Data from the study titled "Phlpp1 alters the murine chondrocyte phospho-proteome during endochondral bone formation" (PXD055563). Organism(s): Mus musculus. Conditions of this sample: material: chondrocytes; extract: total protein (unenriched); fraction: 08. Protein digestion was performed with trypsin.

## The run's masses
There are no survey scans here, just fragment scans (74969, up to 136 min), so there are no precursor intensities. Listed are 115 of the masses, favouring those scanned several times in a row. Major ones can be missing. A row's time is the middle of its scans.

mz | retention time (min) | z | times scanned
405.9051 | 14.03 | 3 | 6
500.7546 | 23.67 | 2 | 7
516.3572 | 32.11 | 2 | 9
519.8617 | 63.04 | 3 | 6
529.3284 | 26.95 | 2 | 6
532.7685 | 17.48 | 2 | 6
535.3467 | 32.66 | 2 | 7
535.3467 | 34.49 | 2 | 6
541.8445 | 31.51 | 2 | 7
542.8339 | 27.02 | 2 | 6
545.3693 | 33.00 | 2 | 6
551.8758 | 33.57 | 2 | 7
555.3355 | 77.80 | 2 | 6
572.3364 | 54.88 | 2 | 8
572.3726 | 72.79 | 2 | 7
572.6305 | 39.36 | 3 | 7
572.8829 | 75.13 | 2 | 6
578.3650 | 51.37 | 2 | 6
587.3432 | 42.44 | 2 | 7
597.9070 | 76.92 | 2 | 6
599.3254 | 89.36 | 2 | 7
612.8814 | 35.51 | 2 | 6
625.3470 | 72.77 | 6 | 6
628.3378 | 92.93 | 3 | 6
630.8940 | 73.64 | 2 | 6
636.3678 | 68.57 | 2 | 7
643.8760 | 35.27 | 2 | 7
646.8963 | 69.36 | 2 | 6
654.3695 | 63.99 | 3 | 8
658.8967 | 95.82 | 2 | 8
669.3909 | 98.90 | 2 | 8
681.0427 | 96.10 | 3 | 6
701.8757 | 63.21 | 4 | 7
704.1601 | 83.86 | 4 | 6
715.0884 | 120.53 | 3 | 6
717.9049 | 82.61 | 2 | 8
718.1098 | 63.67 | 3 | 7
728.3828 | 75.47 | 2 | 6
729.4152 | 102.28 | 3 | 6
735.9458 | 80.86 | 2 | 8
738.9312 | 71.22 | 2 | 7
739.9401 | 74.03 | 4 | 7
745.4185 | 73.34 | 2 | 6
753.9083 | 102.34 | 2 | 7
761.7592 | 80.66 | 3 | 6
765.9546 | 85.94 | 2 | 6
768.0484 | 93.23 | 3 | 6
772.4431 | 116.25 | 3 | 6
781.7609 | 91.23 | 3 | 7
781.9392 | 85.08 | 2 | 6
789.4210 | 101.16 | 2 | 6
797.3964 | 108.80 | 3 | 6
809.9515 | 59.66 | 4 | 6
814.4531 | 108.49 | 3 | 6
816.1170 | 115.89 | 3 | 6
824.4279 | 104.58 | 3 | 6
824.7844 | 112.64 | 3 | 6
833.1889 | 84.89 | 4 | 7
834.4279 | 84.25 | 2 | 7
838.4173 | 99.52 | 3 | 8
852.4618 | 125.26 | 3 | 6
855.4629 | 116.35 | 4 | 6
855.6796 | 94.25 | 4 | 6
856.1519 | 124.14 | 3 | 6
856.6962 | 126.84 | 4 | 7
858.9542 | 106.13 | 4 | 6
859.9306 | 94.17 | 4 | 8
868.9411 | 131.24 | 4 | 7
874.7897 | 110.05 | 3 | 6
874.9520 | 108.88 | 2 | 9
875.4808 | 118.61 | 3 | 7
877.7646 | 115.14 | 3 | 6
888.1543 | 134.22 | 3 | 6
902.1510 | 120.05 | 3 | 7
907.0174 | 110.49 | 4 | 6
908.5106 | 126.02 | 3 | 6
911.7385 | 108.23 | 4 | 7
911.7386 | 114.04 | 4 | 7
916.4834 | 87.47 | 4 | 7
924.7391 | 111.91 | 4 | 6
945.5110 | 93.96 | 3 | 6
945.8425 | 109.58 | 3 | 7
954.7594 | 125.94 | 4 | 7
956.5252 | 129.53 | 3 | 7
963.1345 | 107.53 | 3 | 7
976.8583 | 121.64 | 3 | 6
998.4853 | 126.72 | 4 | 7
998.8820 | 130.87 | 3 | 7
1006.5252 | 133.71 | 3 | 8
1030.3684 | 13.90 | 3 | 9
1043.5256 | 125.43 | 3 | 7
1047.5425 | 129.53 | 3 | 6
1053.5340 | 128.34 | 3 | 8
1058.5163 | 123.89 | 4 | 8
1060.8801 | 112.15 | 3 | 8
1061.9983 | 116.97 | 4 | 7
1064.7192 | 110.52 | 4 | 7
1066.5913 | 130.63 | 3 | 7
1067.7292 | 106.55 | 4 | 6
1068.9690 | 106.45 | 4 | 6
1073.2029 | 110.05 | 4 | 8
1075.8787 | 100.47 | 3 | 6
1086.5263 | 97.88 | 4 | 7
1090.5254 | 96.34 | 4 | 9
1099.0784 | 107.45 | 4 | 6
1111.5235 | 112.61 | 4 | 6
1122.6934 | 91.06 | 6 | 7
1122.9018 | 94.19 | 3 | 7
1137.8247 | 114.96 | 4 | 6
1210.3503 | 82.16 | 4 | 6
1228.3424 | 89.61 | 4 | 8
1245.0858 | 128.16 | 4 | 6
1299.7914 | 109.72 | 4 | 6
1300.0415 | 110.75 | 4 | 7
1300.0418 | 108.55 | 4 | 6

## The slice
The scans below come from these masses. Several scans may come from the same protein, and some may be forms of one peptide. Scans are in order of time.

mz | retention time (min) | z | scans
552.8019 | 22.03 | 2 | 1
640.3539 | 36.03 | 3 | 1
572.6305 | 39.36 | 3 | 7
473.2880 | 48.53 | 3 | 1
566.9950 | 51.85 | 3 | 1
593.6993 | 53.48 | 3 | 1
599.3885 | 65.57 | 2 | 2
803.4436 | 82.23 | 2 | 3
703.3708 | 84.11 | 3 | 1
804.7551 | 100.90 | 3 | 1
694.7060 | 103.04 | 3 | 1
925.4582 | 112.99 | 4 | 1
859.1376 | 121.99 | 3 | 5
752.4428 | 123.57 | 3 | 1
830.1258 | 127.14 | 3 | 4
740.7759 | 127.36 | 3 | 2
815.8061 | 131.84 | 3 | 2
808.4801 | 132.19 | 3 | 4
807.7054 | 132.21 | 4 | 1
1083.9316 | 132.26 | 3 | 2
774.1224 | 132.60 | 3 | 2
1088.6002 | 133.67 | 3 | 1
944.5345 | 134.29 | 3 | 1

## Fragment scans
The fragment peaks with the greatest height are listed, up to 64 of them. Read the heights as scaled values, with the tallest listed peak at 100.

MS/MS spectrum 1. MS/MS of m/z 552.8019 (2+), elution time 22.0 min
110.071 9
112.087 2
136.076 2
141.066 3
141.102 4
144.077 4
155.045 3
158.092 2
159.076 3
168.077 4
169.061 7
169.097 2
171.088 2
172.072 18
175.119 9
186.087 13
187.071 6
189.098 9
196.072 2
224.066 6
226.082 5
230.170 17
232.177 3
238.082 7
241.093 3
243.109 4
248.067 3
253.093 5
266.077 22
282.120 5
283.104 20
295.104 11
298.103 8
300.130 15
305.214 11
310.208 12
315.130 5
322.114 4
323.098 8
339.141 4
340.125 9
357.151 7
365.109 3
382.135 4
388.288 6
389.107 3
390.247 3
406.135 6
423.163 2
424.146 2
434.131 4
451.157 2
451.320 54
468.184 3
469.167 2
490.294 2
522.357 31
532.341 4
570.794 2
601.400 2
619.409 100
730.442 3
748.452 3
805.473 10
Best candidate: NGQGEPAK[TMTpro], 0.99
Protein: Peptidyl-prolyl cis-trans isomerase NIMA-interacting 1 (Pin1, Q9QUR7)
Assigned peaks: {"int(PA-CO)": 141.102, "a2": 144.077, "b2-NH3": 155.045, "int(GQ-CO)": 158.092, "int(GE-CO)": 159.076, "int(GE-H2O)": 169.061, "int(PA)": 169.097, "b2": 172.072, "int(GQ)": 186.087, "int(GE)": 187.071, "int(GQG)": 243.109, "b3-H2O": 282.120, "b3-NH3": 283.104, "b3": 300.130, "whole tag": 305.214, "int(QGE)": 315.130, "b4-H2O": 339.141, "b4-NH3": 340.125, "b4": 357.151, "y1": 451.320, "b5-H2O": 468.184, "b5-NH3": 469.167, "y2": 522.357, "y3-H2O": 601.400, "y3": 619.409, "y4-H2O": 730.442, "y4": 748.452, "y5": 805.473}

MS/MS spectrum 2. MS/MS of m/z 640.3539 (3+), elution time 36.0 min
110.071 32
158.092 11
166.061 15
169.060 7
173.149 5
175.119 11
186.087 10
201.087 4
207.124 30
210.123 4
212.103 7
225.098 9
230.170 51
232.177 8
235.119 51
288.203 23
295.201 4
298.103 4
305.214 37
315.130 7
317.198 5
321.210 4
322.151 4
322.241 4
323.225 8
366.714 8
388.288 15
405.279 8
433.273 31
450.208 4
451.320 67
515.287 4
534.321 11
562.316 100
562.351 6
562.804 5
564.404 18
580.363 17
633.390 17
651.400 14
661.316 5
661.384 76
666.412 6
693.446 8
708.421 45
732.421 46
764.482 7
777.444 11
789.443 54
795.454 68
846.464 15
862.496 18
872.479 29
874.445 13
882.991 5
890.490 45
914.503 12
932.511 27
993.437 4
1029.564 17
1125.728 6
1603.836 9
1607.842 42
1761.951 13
Best candidate: [TMTpro]-QEVAGTPHSGAEK[TMTpro], 0.99
Protein: Tyrosine-protein phosphatase non-receptor type 12 (Ptpn12, P35831)
Assigned peaks: {"immonium H": 110.071, "int(AE)": 201.087, "int(PH-CO)": 207.124, "int(HS)": 225.098, "int(PH)": 235.119, "whole tag": 305.214, "y3-H2O(2+)": 317.198, "int(PHS)": 322.151, "a1": 405.279, "b1": 433.273, "int(PHSGA)": 450.208, "y1": 451.320, "y7(2+)": 515.287, "a2": 534.321, "b2": 562.316, "y2-H2O": 562.351, "b8(2+)": 562.804, "y2": 580.363, "a3": 633.390, "y3": 651.400, "b3": 661.384, "y4": 708.421, "b4": 732.421, "y5-H2O": 777.444, "b5": 789.443, "y5": 795.454, "a6": 862.496, "b6-H2O": 872.479, "b6": 890.490, "y6-H2O": 914.503, "y6": 932.511, "y7": 1029.564}

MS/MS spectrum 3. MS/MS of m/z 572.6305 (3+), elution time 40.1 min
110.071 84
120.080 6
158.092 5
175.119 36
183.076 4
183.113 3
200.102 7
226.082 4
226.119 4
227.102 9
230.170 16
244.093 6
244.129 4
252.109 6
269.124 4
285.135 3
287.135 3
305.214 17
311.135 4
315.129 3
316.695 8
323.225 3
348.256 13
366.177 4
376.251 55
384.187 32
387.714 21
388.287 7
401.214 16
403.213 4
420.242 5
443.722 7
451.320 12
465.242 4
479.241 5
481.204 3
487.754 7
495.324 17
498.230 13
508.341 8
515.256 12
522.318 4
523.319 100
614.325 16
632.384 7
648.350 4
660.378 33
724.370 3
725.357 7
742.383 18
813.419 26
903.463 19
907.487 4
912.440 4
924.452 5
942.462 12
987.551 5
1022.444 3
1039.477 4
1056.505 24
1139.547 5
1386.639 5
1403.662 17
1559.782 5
Best candidate: [TMTpro]-AFHNEAQVNPER, 0.99
Protein: T-complex protein 1 subunit alpha (Tcp1, P11983)
Assigned peaks: {"immonium H": 110.071, "immonium F": 120.080, "y1-NH3": 158.092, "y1": 175.119, "int(AQ)": 200.102, "int(NE-H2O)": 226.082, "int(PE)": 227.102, "int(NE)": 244.093, "int(HN)": 252.109, "int(FH)": 285.135, "y2-NH3": 287.135, "whole tag": 305.214, "int(NEA)": 315.129, "a1": 348.256, "b1": 376.251, "y3-NH3": 384.187, "b4(2+)": 387.714, "y3": 401.214, "b5-NH3(2+)": 443.722, "b6-NH3(2+)": 479.241, "b6(2+)": 487.754, "a2": 495.324, "y4-NH3": 498.230, "y4": 515.256, "b2": 523.319, "y5": 614.325, "a3": 632.384, "b3": 660.378, "y6-H2O": 724.370, "y6-NH3": 725.357, "y6": 742.383, "y7": 813.419, "b5": 903.463, "y8-H2O": 924.452, "y8": 942.462, "y9-NH3": 1039.477, "y9": 1056.505}

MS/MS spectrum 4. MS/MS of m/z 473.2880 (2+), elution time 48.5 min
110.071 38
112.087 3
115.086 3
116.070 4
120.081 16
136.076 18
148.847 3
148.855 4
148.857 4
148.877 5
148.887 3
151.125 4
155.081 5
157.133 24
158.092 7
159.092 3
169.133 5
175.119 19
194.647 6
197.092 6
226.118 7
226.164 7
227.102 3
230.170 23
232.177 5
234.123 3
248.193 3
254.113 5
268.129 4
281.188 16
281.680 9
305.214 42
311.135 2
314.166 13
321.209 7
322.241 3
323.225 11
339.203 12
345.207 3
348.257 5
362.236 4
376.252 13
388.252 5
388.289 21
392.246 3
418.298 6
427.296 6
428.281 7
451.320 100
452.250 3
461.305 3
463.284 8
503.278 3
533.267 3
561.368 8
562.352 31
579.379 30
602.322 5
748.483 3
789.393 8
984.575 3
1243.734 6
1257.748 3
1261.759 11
Best candidate: [Acetyl]-GPGGLAK[TMTpro], 0.40
Protein: Junctin (junctin, Q9EQ68), if the peptide is right
Assigned peaks: {"b2": 197.092, "a3": 226.118, "b3": 254.113, "whole tag": 305.214, "b4": 311.135, "y1": 451.320}

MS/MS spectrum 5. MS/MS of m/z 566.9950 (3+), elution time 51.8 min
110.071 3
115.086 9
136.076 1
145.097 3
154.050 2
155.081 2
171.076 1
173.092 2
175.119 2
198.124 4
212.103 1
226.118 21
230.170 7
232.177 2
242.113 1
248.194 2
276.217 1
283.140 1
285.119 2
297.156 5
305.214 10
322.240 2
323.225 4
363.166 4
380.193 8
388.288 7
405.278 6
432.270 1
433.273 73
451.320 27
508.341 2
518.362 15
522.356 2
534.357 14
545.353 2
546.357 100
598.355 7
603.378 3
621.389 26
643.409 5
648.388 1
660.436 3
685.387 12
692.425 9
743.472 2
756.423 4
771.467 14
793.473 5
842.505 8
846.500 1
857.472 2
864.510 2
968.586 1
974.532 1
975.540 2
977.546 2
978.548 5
Best candidate: [TMTpro]-QIPQATASM[Oxidation]K[TMTpro], 0.99
Protein: D-3-phosphoglycerate dehydrogenase (Phgdh, Q61753)
Assigned peaks: {"int(AT-CO)": 145.097, "int(AT-H2O)": 155.081, "int(AT)": 173.092, "int(PQ-CO)": 198.124, "int(PQ)": 226.118, "int(PQA)": 297.156, "whole tag": 305.214, "a1": 405.278, "b1": 433.273, "y1": 451.320, "a2": 518.362, "y2-CH4SO": 534.357, "b2": 546.357, "y2": 598.355, "y3-CH4SO": 621.389, "b3": 643.409, "y3": 685.387, "y4-CH4SO": 692.425, "a4": 743.472, "y4": 756.423, "b4": 771.467, "y5-CH4SO": 793.473, "b5": 842.505, "y5": 857.472, "y6-CH4SO": 864.510}

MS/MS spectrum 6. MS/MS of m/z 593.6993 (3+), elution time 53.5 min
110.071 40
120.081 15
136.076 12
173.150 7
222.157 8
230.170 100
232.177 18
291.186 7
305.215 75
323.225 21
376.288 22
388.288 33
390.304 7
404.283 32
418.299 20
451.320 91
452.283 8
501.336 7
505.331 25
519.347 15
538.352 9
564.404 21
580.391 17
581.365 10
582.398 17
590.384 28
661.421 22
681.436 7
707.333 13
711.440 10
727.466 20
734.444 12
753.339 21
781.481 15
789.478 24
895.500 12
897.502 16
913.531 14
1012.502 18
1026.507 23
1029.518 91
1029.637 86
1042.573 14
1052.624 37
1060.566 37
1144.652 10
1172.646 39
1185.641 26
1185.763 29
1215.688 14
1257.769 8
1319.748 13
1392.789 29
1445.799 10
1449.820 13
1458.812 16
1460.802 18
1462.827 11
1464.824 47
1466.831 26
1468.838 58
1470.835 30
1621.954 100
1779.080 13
Best candidate: [TMTpro]-K[TMTpro]EGEYIK[TMTpro], 0.90
Protein: Small ubiquitin-related modifier 1 (Sumo1, P63166)
Assigned peaks: {"immonium Y": 136.076, "whole tag": 305.215, "y1": 451.320, "y2": 564.404, "y3": 727.466, "y5": 913.531, "y6": 1042.573, "b4": 1052.624, "b5": 1215.688, "p": 1779.080}

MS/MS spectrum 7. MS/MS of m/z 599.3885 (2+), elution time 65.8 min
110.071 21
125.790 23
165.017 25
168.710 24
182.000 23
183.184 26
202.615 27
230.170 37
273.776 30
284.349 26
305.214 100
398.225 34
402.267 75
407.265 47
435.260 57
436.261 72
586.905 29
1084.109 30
Best candidate: unidentified

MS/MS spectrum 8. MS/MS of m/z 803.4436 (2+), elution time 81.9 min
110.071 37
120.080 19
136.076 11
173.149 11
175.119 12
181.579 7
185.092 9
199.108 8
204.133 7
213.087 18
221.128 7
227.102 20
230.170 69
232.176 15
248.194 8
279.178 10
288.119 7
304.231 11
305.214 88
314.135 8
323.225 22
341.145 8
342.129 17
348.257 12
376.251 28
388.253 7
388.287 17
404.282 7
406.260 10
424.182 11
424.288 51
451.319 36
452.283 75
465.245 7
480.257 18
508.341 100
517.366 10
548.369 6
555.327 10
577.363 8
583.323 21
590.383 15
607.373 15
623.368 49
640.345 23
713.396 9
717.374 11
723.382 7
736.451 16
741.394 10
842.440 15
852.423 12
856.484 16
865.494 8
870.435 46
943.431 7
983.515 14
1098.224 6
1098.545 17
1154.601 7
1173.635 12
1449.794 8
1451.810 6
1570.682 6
Best candidate: [TMTpro]-FMGTELN[Deamidated]GK[TMTpro], 0.99
Protein: D-3-phosphoglycerate dehydrogenase (Phgdh, Q61753)
Assigned peaks: {"immonium F": 120.080, "int(GTE)": 288.119, "whole tag": 305.214, "a1": 424.288, "y1": 451.319, "b1": 452.283, "y2": 508.341, "a2": 555.327, "b2": 583.323, "y3": 623.368, "b3": 640.345, "a4": 713.396, "b4-H2O": 723.382, "y4": 736.451, "b4": 741.394, "a5": 842.440, "b5-H2O": 852.423, "y5": 865.494, "b5": 870.435, "b6": 983.515, "b7": 1098.545, "y8": 1154.601}

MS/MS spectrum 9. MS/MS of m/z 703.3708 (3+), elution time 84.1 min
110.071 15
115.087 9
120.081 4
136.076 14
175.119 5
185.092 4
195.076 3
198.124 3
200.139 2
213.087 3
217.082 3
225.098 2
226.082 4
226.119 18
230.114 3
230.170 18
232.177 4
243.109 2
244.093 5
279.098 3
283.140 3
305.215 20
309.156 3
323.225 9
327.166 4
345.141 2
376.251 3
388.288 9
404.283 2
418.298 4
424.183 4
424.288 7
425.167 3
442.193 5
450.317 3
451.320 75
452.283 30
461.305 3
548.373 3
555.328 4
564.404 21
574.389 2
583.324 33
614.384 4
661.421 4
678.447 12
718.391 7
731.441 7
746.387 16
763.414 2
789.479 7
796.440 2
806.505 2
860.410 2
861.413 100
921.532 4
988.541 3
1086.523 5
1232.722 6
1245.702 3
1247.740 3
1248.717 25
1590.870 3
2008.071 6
Best candidate: [TMTpro]-FMYDPQTDQNIK[TMTpro], 0.99
Protein: Ubiquitin carboxyl-terminal hydrolase 7 (Usp7, Q6A4J8)
Assigned peaks: {"immonium F": 120.081, "immonium Y": 136.076, "int(DP-CO)": 185.092, "int(PQ-CO)": 198.124, "int(DP)": 213.087, "int(TD)": 217.082, "int(PQ)": 226.119, "int(QT)": 230.114, "int(QN)": 243.109, "int(DQ)": 244.093, "int(YD)": 279.098, "whole tag": 305.215, "int(PQT-H2O)": 309.156, "int(PQT)": 327.166, "int(QTD)": 345.141, "a1": 424.288, "int(DPQT)": 442.193, "y1": 451.320, "b1": 452.283, "a2": 555.328, "y2": 564.404, "b2": 583.324, "y3-NH3": 661.421, "y3": 678.447, "a3": 718.391, "b3": 746.387, "y4-NH3": 789.479, "y4": 806.505, "b4": 861.413, "y5": 921.532, "b6": 1086.523}

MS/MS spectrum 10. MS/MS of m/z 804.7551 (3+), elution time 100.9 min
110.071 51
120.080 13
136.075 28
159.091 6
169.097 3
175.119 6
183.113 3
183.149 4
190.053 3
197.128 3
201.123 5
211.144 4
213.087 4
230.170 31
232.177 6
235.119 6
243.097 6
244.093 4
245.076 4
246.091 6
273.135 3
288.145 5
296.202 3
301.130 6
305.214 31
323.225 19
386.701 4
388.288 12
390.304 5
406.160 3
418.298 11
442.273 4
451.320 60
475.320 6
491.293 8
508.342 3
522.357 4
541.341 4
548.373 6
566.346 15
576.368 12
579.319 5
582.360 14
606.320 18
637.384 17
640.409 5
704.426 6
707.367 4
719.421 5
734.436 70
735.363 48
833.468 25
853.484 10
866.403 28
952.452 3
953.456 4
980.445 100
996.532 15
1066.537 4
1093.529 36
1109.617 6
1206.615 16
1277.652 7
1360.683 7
Best candidate: [TMTpro]-WDEMNILATYHPADK[TMTpro], 0.99
Protein: Protein phosphatase inhibitor 2 (Ppp1r2, Q9DCL8)
Assigned peaks: {"immonium H": 110.071, "immonium Y": 136.075, "immonium W": 159.091, "int(PA)": 169.097, "int(HP)": 235.119, "int(DE)": 245.076, "int(MN)": 246.091, "int(YH-CO)": 273.135, "int(YH)": 301.130, "whole tag": 305.214, "y1": 451.320, "b1": 491.293, "y2": 566.346, "b2": 606.320, "y3": 637.384, "a3": 707.367, "y4": 734.436, "b3": 735.363, "y5-H2O": 853.484, "b4": 866.403, "a5": 952.452, "b5": 980.445, "b6": 1093.529, "b7": 1206.615, "b8": 1277.652, "b9-H2O": 1360.683}
Looks chimeric with: [TMTpro]-LGTQEYLQQLESHMK[TMTpro], charge 3, m/z 805.11; its peaks: b2 475.320, b3 576.368, y2 582.360, b4 704.426, y3 719.421, b5 833.468, b6 996.532, b7 1109.617

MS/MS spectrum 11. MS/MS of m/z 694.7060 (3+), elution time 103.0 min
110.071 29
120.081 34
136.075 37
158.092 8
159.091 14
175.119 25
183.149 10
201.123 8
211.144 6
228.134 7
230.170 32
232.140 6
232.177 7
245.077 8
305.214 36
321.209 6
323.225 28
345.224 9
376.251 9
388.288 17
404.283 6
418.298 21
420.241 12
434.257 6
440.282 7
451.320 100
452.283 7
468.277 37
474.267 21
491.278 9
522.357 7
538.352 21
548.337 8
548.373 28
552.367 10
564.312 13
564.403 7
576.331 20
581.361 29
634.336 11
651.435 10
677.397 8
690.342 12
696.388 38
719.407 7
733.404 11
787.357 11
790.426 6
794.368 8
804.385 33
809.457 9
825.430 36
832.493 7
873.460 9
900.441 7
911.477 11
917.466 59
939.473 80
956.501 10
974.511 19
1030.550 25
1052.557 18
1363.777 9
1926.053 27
Best candidate: [TMTpro]-YIN[Deamidated]ENLIINTDELGR, 0.99
Protein: T-complex protein 1 subunit alpha (Tcp1, P11983)
Assigned peaks: {"immonium Y": 136.075, "y1-NH3": 158.092, "y1": 175.119, "int(NL)": 228.134, "y2": 232.140, "int(N[Deamidated]E)": 245.077, "whole tag": 305.214, "y3": 345.224, "a1": 440.282, "b1": 468.277, "y4": 474.267, "b2": 581.361, "y6": 690.342, "b3": 696.388, "y7-NH3": 787.357, "y7": 804.385, "b4": 825.430, "y8-NH3": 900.441, "a5": 911.477, "y8": 917.466, "b5": 939.473, "y9": 1030.550, "b6": 1052.557}

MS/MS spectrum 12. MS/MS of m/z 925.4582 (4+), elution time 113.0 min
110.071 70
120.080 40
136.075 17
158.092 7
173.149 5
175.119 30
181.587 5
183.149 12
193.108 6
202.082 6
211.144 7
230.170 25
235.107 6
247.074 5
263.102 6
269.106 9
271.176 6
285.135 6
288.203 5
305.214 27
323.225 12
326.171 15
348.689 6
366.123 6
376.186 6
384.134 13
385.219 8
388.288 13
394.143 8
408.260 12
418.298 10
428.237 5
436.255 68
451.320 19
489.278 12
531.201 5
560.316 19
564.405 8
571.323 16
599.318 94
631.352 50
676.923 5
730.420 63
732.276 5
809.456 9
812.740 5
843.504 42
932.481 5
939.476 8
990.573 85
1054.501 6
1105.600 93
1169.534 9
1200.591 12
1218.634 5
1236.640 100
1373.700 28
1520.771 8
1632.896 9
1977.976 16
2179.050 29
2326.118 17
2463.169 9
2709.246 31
Best candidate: [TMTpro]-MYPIDFEK[TMTpro]DDDSNFHMDFIVAASNLR, 0.99
Protein: Ubiquitin-like modifier-activating enzyme 1 (Uba1, Q02053) (or a close relative)
Assigned peaks: {"immonium H": 110.071, "immonium F": 120.080, "immonium Y": 136.075, "y1-NH3": 158.092, "y1": 175.119, "int(PI-CO)": 183.149, "int(SN)": 202.082, "int(PI)": 211.144, "int(DF-CO)": 235.107, "int(MD)": 247.074, "int(DF)": 263.102, "int(HM)": 269.106, "y2-NH3": 271.176, "int(FH)": 285.135, "y2": 288.203, "whole tag": 305.214, "int(PID)": 326.171, "int(IDF)": 376.186, "int(HMD)": 384.134, "y3-NH3": 385.219, "int(MDF)": 394.143, "a1": 408.260, "b1": 436.255, "y4": 489.278, "int(FHMD)": 531.201, "y5": 560.316, "a2": 571.323, "b2": 599.318, "y6": 631.352, "y7": 730.420, "b4": 809.456, "y8": 843.504, "y9": 990.573, "y10": 1105.600, "b7": 1200.591, "y11-H2O": 1218.634, "y11": 1236.640, "y12": 1373.700, "y13": 1520.771, "b8": 1632.896, "b11": 1977.976, "b13": 2179.050, "b14": 2326.118, "b15": 2463.169, "b17": 2709.246}

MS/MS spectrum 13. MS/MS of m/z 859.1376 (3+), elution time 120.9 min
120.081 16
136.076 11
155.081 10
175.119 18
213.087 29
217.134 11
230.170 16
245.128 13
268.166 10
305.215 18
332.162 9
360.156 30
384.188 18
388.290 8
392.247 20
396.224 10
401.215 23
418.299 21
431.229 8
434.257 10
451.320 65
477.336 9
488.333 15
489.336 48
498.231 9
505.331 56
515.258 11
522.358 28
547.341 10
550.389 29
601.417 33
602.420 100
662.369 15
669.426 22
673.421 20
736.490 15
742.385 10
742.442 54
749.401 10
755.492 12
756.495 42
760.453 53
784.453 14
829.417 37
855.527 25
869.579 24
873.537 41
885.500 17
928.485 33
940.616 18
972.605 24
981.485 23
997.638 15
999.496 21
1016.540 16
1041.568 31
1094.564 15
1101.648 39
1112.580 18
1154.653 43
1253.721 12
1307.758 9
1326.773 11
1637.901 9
Best candidate: [TMTpro]-SLPASLVEPDFVMTDFAK[TMTpro], 0.99
Protein: Ubiquitin-like modifier-activating enzyme 1 (Uba1, Q02053)
Assigned peaks: {"immonium F": 120.081, "whole tag": 305.215, "int(VMT)": 332.162, "int(PDF)": 360.156, "b1": 392.247, "y1": 451.320, "a2": 477.336, "b2": 505.331, "y2": 522.358, "y3": 669.426, "b4": 673.421, "b5-H2O": 742.442, "b5": 760.453, "y4": 784.453, "b6-H2O": 855.527, "b6": 873.537, "y5": 885.500, "b7": 972.605, "y6": 1016.540, "b8": 1101.648}

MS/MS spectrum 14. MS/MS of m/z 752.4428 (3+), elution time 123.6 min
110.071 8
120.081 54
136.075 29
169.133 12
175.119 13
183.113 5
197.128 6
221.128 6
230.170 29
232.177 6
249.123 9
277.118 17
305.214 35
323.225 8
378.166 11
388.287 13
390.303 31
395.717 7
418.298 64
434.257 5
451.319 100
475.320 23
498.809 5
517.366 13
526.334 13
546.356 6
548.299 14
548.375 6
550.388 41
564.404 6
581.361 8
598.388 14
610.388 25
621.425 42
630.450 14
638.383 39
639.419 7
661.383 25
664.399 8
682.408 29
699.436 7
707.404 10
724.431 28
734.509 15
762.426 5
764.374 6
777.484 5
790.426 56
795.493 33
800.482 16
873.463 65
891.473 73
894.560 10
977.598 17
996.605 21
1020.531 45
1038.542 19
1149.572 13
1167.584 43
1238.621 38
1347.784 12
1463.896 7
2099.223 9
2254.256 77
Best candidate: [TMTpro]-ENLETFEAIGLLAVK[TMTpro], 0.99
Protein: Pseudouridylate synthase PUS7L (Pus7l, Q8CE46)
Assigned peaks: {"immonium F": 120.081, "int(TF-CO)": 221.128, "int(TF)": 249.123, "int(FE)": 277.118, "whole tag": 305.214, "int(ETF)": 378.166, "b1": 434.257, "y1": 451.319, "b2": 548.299, "y2": 550.388, "y3": 621.425, "b3": 661.383, "y4": 734.509, "a4": 762.426, "b4": 790.426, "b5-H2O": 873.463, "b5": 891.473, "b6-H2O": 1020.531, "b6": 1038.542, "b7-H2O": 1149.572, "b7": 1167.584, "b8": 1238.621}
Looks chimeric with: [TMTpro]-LYTLVTYVPVTTFK[TMTpro], charge 3, m/z 751.78; its peaks: b2 581.361, y2 598.388, b3 682.408, y3 699.436, b4 795.493, y4 800.482, b5 894.560, y6 996.605

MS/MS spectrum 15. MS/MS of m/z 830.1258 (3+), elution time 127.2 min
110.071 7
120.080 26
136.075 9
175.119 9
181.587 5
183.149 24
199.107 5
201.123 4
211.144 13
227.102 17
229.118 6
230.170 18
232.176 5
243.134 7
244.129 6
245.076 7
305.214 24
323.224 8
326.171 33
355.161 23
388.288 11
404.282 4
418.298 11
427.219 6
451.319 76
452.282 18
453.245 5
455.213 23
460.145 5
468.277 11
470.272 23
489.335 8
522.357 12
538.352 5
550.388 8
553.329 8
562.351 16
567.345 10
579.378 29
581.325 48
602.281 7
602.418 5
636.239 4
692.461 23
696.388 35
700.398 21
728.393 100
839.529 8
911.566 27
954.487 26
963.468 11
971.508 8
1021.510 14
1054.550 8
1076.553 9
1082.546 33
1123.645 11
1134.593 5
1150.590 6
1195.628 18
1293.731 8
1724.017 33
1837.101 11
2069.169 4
Best candidate: [TMTpro]-FEFPEQLPLDEFLQK[TMTpro], 0.99
Protein: Ubiquitin carboxyl-terminal hydrolase 7 (Usp7, Q6A4J8)
Assigned peaks: {"immonium F": 120.080, "int(LP-CO)": 183.149, "int(PE-CO)": 199.107, "int(LD-CO)": 201.123, "int(LP)": 211.144, "int(PE)": 227.102, "int(LD)": 229.118, "int(DE)": 245.076, "whole tag": 305.214, "int(PLD)": 326.171, "int(PEQ)": 355.161, "y1": 451.319, "b1": 452.282, "int(PLDE)": 455.213, "a2": 553.329, "y2-NH3": 562.351, "y2": 579.378, "b2": 581.325, "int(PLDEF)": 602.281, "y3": 692.461, "a3": 700.398, "b3": 728.393, "y4": 839.529, "b5": 954.487, "a6": 1054.550, "b6": 1082.546, "b7": 1195.628, "y8": 1293.731}

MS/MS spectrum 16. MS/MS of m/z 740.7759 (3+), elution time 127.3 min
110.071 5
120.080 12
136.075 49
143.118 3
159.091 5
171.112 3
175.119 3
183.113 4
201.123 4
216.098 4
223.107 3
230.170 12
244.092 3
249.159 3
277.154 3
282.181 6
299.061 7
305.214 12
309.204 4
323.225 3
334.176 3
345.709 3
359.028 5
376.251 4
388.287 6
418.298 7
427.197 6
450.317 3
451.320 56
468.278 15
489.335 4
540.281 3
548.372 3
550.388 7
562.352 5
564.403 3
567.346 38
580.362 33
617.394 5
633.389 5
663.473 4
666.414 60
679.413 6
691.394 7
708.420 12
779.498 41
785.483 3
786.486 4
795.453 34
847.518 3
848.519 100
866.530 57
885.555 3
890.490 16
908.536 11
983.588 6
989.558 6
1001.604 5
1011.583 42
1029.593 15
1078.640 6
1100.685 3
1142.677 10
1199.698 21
Best candidate: [TMTpro]-YVVLSYLGLLSQEK[TMTpro], 0.99
Protein: Bcl-2-like protein 13 (Bcl2l13, P59017)
Assigned peaks: {"immonium Y": 136.075, "int(LG-CO)": 143.118, "int(LG)": 171.112, "int(LS-H2O)": 183.113, "int(LS)": 201.123, "int(SQ)": 216.098, "int(YL-CO)": 249.159, "int(YL)": 277.154, "whole tag": 305.214, "int(YLG)": 334.176, "y3-H2O(2+)": 345.709, "y1": 451.320, "b1": 468.278, "y2-H2O": 562.352, "b2": 567.346, "y2": 580.362, "b3": 666.414, "y3-NH3": 691.394, "y3": 708.420, "b4": 779.498, "y4": 795.453, "b5-H2O": 848.519, "b5": 866.530, "y5": 908.536, "a6": 1001.604, "b6-H2O": 1011.583, "b6": 1029.593, "y7": 1078.640, "b7": 1142.677, "b8": 1199.698}

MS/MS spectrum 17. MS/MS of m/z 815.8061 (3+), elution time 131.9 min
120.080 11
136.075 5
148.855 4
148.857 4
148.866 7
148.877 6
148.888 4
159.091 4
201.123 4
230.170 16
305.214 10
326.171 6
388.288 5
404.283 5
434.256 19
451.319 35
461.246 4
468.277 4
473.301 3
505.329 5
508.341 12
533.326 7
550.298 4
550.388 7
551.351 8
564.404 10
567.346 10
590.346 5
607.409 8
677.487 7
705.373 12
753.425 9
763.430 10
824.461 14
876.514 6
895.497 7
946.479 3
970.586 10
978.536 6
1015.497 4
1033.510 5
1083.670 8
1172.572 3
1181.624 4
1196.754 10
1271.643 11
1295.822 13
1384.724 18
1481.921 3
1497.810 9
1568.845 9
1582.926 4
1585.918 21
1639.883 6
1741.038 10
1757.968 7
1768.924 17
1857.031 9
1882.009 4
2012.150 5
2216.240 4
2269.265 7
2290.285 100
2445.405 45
Best candidate: no reliable match

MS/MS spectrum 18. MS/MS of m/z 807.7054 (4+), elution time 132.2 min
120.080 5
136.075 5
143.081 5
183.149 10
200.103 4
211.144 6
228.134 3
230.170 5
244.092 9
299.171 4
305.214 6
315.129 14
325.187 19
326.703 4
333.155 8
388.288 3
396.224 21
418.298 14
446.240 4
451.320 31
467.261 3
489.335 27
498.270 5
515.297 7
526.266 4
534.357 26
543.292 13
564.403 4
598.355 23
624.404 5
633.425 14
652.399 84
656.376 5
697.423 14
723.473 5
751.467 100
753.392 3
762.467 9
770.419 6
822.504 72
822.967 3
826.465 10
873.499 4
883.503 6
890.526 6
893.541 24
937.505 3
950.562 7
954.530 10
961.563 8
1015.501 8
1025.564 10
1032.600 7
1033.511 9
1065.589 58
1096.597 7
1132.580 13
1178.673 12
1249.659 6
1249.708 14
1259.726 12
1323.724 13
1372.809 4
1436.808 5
Best candidate: [TMTpro]-LAYVAAGDLAPINAFIGGLAAQEVM[Oxidation]K[TMTpro], 0.99
Protein: Ubiquitin-like modifier-activating enzyme 1 (Uba1, Q02053)
Assigned peaks: {"immonium F": 120.080, "immonium Y": 136.075, "int(AA)": 143.081, "int(PI-CO)": 183.149, "int(AQ)": 200.103, "int(PI)": 211.144, "int(IN)": 228.134, "int(AGD)": 244.092, "int(INA)": 299.171, "whole tag": 305.214, "int(AAGD)": 315.129, "int(PIN)": 325.187, "int(NAF)": 333.155, "int(APIN)": 396.224, "b1": 418.298, "int(INAF)": 446.240, "y1": 451.320, "b2": 489.335, "y2-CH4SO": 534.357, "int(PINAF)": 543.292, "y2": 598.355, "a3": 624.404, "y3-CH4SO": 633.425, "b3": 652.399, "int(PINAFI)": 656.376, "y3": 697.423, "a4": 723.473, "b4": 751.467, "y4-CH4SO": 762.467, "b5": 822.504, "y4": 826.465, "y5-CH4SO": 890.526, "b6": 893.541, "y5-NH3": 937.505, "b7": 950.562, "y5": 954.530, "y6-CH4SO": 961.563, "y6": 1025.564, "y7-CH4SO": 1032.600, "b8": 1065.589, "y7": 1096.597, "b9": 1178.673, "b10": 1249.708, "y10-CH4SO": 1259.726, "y10": 1323.724, "y11-CH4SO": 1372.809, "y11": 1436.808}

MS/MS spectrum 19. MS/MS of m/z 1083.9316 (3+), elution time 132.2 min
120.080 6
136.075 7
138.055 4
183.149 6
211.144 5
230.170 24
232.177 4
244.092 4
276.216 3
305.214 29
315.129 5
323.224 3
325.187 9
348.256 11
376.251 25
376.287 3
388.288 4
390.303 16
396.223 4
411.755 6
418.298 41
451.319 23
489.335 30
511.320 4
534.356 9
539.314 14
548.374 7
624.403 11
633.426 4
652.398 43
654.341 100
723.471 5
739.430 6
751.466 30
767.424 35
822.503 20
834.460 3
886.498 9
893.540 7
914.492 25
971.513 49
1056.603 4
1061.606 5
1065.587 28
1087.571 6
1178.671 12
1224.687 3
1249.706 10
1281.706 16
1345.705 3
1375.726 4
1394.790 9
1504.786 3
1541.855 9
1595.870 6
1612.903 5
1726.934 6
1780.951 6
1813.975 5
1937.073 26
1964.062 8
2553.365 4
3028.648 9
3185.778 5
Best candidate: [TMTpro]-LAYVAAGDLAPINAFIGGLAAQEVM[Oxidation]K[TMTpro] and a sodium ion in place of a proton (+21.982 Da), position not fixed by the fragments, 0.40
Protein: Ubiquitin-like modifier-activating enzyme 1 (Uba1, Q02053), if the peptide is right
Assigned peaks: {"immonium F": 120.080, "immonium Y": 136.075, "int(AGD)": 244.092, "whole tag": 305.214, "int(AAGD)": 315.129, "int(PIN)": 325.187, "a1": 390.303, "int(APIN)": 396.223, "b1": 418.298, "y1": 451.319, "b2": 489.335, "y2-CH4SO": 534.356, "a3": 624.403, "y3-CH4SO": 633.426, "b3": 652.398, "a4": 723.471, "b4": 751.466, "b5": 822.503, "b6": 893.540, "b8": 1065.587, "b9": 1178.671, "y9-CH4SO": 1224.687, "b10": 1249.706, "y10-CH4SO": 1281.706, "y10": 1345.705, "y11-CH4SO": 1394.790, "y12-CH4SO": 1541.855, "y13-CH4SO": 1612.903, "y14-CH4SO": 1726.934, "y16-CH4SO": 1937.073, "b23": 2553.365}

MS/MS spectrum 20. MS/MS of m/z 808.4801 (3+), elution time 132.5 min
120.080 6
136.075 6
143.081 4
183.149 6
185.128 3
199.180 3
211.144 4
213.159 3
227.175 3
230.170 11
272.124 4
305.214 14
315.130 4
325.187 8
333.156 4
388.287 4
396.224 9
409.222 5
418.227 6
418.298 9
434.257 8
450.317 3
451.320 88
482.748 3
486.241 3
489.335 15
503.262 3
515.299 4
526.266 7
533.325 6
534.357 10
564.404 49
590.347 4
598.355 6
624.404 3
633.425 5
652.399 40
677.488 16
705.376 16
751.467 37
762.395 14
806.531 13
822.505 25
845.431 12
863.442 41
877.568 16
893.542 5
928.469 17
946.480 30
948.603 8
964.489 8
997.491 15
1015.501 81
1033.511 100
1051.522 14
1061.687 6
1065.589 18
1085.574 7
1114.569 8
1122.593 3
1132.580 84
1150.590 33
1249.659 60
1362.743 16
Best candidate: [TMTpro]-EVGDGTTSVVIIAAELLK[TMTpro], 0.99
Protein: T-complex protein 1 subunit alpha (Tcp1, P11983)
Assigned peaks: {"int(AA)": 143.081, "int(IA)": 185.128, "int(II-CO)": 199.180, "int(VI)": 213.159, "int(II)": 227.175, "int(VGD)": 272.124, "whole tag": 305.214, "b1": 434.257, "y1": 451.320, "b2": 533.325, "y2": 564.404, "b3": 590.347, "y3": 677.488, "b4": 705.376, "b5": 762.395, "y4": 806.531, "b6-H2O": 845.431, "b6": 863.442, "y5": 877.568, "b7-H2O": 946.480, "y6": 948.603, "b7": 964.489, "b8-H2O": 1033.511, "b8": 1051.522, "y7": 1061.687, "a9": 1122.593, "b9-H2O": 1132.580, "b9": 1150.590, "b10": 1249.659, "b11": 1362.743}
Looks chimeric with: [TMTpro]-LAYVAAGDLAPINAFIGGLAAQEVM[Oxidation]K[TMTpro], charge 4, m/z 807.71; its peaks: b2 489.335, y2 598.355, b3 652.399, b4 751.467, b5 822.505, b6 893.542, b8 1065.589

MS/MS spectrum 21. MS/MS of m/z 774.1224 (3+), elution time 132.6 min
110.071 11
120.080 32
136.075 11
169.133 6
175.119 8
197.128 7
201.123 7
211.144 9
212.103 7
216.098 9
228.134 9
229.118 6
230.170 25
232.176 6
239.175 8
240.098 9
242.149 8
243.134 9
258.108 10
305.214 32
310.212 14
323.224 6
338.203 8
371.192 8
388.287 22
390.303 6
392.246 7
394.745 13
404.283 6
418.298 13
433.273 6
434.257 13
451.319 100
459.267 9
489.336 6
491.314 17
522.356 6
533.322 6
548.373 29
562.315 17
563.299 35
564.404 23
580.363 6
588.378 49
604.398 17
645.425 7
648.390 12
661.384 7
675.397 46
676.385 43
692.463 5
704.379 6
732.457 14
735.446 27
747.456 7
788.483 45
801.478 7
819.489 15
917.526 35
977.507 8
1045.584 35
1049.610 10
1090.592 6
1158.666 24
Best candidate: [TMTpro]-QEIIEQLLSNIFHK[TMTpro], 0.99
Protein: Serine/threonine-protein phosphatase 6 regulatory subunit 3 (Ppp6r3, Q922D4)
Assigned peaks: {"immonium H": 110.071, "immonium F": 120.080, "int(LS)": 201.123, "int(NI)": 228.134, "int(EQ-H2O)": 240.098, "int(QL)": 242.149, "int(EI)": 243.134, "int(EQ)": 258.108, "whole tag": 305.214, "int(IEQ)": 371.192, "b1": 433.273, "y1": 451.319, "b2": 562.315, "y2": 588.378, "b3": 675.397, "y3": 735.446, "b4": 788.483, "b5": 917.526, "b6": 1045.584, "y6": 1049.610, "b7": 1158.666}

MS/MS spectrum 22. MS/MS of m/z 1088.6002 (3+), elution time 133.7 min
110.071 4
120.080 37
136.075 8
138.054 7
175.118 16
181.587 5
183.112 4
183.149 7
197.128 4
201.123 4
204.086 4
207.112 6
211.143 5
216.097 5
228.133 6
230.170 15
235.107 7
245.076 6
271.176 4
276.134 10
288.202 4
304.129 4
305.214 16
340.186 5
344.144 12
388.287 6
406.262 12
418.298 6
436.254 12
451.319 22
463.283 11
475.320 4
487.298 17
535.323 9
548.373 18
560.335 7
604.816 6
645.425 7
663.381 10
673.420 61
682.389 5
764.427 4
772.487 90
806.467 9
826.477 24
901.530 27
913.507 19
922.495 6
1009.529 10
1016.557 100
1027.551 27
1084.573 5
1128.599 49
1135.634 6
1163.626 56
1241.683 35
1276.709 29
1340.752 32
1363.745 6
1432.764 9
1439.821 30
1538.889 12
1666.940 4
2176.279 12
Best candidate: [TMTpro]-TGPLVEDFLSSFQVVVLTNSPLEAQLR, 0.99
Protein: Ubiquitin-like modifier-activating enzyme 1 (Uba1, Q02053)
Assigned peaks: {"immonium F": 120.080, "y1": 175.118, "int(LS-H2O)": 183.112, "int(PL-CO)": 183.149, "int(LS)": 201.123, "int(SF-CO)": 207.112, "int(PL)": 211.143, "int(TN)": 216.097, "int(QV)": 228.133, "int(SF)": 235.107, "int(ED)": 245.076, "y2-NH3": 271.176, "int(FQ)": 276.134, "y2": 288.202, "whole tag": 305.214, "int(PLE)": 340.186, "int(VED)": 344.144, "b1": 406.262, "b2": 463.283, "y4": 487.298, "b3": 560.335, "a4": 645.425, "b4": 673.420, "b5": 772.487, "y7": 826.477, "b6": 901.530, "y8": 913.507, "b7": 1016.557, "y9": 1027.551, "y10": 1128.599, "a8": 1135.634, "b8": 1163.626, "y11": 1241.683, "b9": 1276.709, "y12": 1340.752, "b10": 1363.745, "b11-H2O": 1432.764, "y13": 1439.821, "y14": 1538.889, "y15": 1666.940}

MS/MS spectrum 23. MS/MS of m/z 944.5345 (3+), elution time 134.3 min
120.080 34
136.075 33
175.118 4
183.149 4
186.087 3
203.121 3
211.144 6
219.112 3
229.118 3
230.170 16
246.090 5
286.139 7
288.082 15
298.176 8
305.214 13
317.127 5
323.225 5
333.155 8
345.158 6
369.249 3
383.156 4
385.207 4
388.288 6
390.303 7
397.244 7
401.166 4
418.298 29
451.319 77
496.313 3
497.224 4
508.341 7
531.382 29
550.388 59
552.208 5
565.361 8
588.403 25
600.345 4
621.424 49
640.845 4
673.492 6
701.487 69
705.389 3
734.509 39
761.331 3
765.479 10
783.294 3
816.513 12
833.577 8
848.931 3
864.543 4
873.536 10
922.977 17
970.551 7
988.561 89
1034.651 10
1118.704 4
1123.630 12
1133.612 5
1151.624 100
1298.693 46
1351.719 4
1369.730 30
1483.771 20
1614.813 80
Best candidate: [TMTpro]-IIGIN[Deamidated]GDYFANMVVDAVLAVK[TMTpro], 0.99
Protein: T-complex protein 1 subunit alpha (Tcp1, P11983)
Assigned peaks: {"immonium F": 120.080, "immonium Y": 136.075, "int(AN)": 186.087, "int(FA)": 219.112, "int(IN[Deamidated])": 229.118, "int(NM)": 246.090, "int(GIN[Deamidated])": 286.139, "int(N[Deamidated]GD)": 288.082, "whole tag": 305.214, "int(ANM)": 317.127, "int(FAN)": 333.155, "int(NMV)": 345.158, "int(VVDA)": 385.207, "a1": 390.303, "int(IN[Deamidated]GD)": 401.166, "b1": 418.298, "y1": 451.319, "b2": 531.382, "y2": 550.388, "b3": 588.403, "y3": 621.424, "a4": 673.492, "b4": 701.487, "y4": 734.509, "b5": 816.513, "y5": 833.577, "b6": 873.536, "b7-H2O": 970.551, "b7": 988.561, "y8": 1118.704, "a8": 1123.630, "b8-H2O": 1133.612, "b8": 1151.624, "b9": 1298.693, "b10-H2O": 1351.719, "b10": 1369.730, "b11": 1483.771, "b12": 1614.813}

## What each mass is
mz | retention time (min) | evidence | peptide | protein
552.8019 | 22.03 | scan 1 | NGQGEPAK[TMTpro] | Pin1
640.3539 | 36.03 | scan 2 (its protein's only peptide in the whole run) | [TMTpro]-QEVAGTPHSGAEK[TMTpro] | Ptpn12 (rests on one peptide)
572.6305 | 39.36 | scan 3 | [TMTpro]-AFHNEAQVNPER | Tcp1
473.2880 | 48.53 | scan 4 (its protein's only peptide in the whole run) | [Acetyl]-GPGGLAK[TMTpro] (only a guess) | junctin, if the peptide is right (rests on one peptide)
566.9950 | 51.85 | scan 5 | [TMTpro]-QIPQATASM[Oxidation]K[TMTpro] | Phgdh
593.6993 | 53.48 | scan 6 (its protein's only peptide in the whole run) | [TMTpro]-K[TMTpro]EGEYIK[TMTpro] | Sumo1 (rests on one peptide)
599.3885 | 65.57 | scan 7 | not assigned | -
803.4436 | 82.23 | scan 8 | [TMTpro]-FMGTELN[Deamidated]GK[TMTpro] | Phgdh
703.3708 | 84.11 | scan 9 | [TMTpro]-FMYDPQTDQNIK[TMTpro] | Usp7
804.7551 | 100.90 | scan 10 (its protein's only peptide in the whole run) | [TMTpro]-WDEMNILATYHPADK[TMTpro] | Ppp1r2 (rests on one peptide)
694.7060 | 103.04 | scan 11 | [TMTpro]-YIN[Deamidated]ENLIINTDELGR | Tcp1
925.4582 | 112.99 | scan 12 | [TMTpro]-MYPIDFEK[TMTpro]DDDSNFHMDFIVAASNLR | Uba1 (or a close relative)
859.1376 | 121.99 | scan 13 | [TMTpro]-SLPASLVEPDFVMTDFAK[TMTpro] | Uba1
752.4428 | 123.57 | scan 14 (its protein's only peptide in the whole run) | [TMTpro]-ENLETFEAIGLLAVK[TMTpro] | Pus7l (rests on one peptide)
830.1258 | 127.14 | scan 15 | [TMTpro]-FEFPEQLPLDEFLQK[TMTpro] | Usp7
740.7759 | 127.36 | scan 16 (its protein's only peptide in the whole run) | [TMTpro]-YVVLSYLGLLSQEK[TMTpro] | Bcl2l13 (rests on one peptide)
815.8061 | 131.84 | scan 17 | not assigned | -
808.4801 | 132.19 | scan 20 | [TMTpro]-EVGDGTTSVVIIAAELLK[TMTpro] | Tcp1
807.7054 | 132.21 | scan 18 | [TMTpro]-LAYVAAGDLAPINAFIGGLAAQEVM[Oxidation]K[TMTpro] | Uba1
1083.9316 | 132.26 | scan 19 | [TMTpro]-LAYVAAGDLAPINAFIGGLAAQEVM[Oxidation]K[TMTpro] plus a sodium ion in place of a proton (+21.982 Da), site not determined (only a guess) | Uba1, if the peptide is right
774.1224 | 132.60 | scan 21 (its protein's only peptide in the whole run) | [TMTpro]-QEIIEQLLSNIFHK[TMTpro] | Ppp6r3 (rests on one peptide)
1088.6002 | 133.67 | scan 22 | [TMTpro]-TGPLVEDFLSSFQVVVLTNSPLEAQLR | Uba1
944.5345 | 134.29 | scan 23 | [TMTpro]-IIGIN[Deamidated]GDYFANMVVDAVLAVK[TMTpro] | Tcp1

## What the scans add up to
- Scans 3, 11, 20 and 23: 4 peptides of T-complex protein 1 subunit alpha (Tcp1, P11983). These scans cover residues 85-102, 131-145, 160-180 and 469-480 of its 556 residues.
- Scans 5 and 8: 2 peptides of D-3-phosphoglycerate dehydrogenase (Phgdh, Q61753). These scans cover residues 120-129 and 138-146 of its 533 residues.
- Scans 9 and 15: 2 peptides of Ubiquitin carboxyl-terminal hydrolase 7 (Usp7, Q6A4J8). These scans cover residues 410-421 and 426-440 of its 1103 residues.
- Scans 12, 13, 18 and 22: 4 peptides of Ubiquitin-like modifier-activating enzyme 1 (Uba1, Q02053). These scans cover residues 148-174, 305-322, 386-411 and 844-869 of its 1058 residues. 1 of the peptides could also come from a close relative. Scan 19 may belong here too.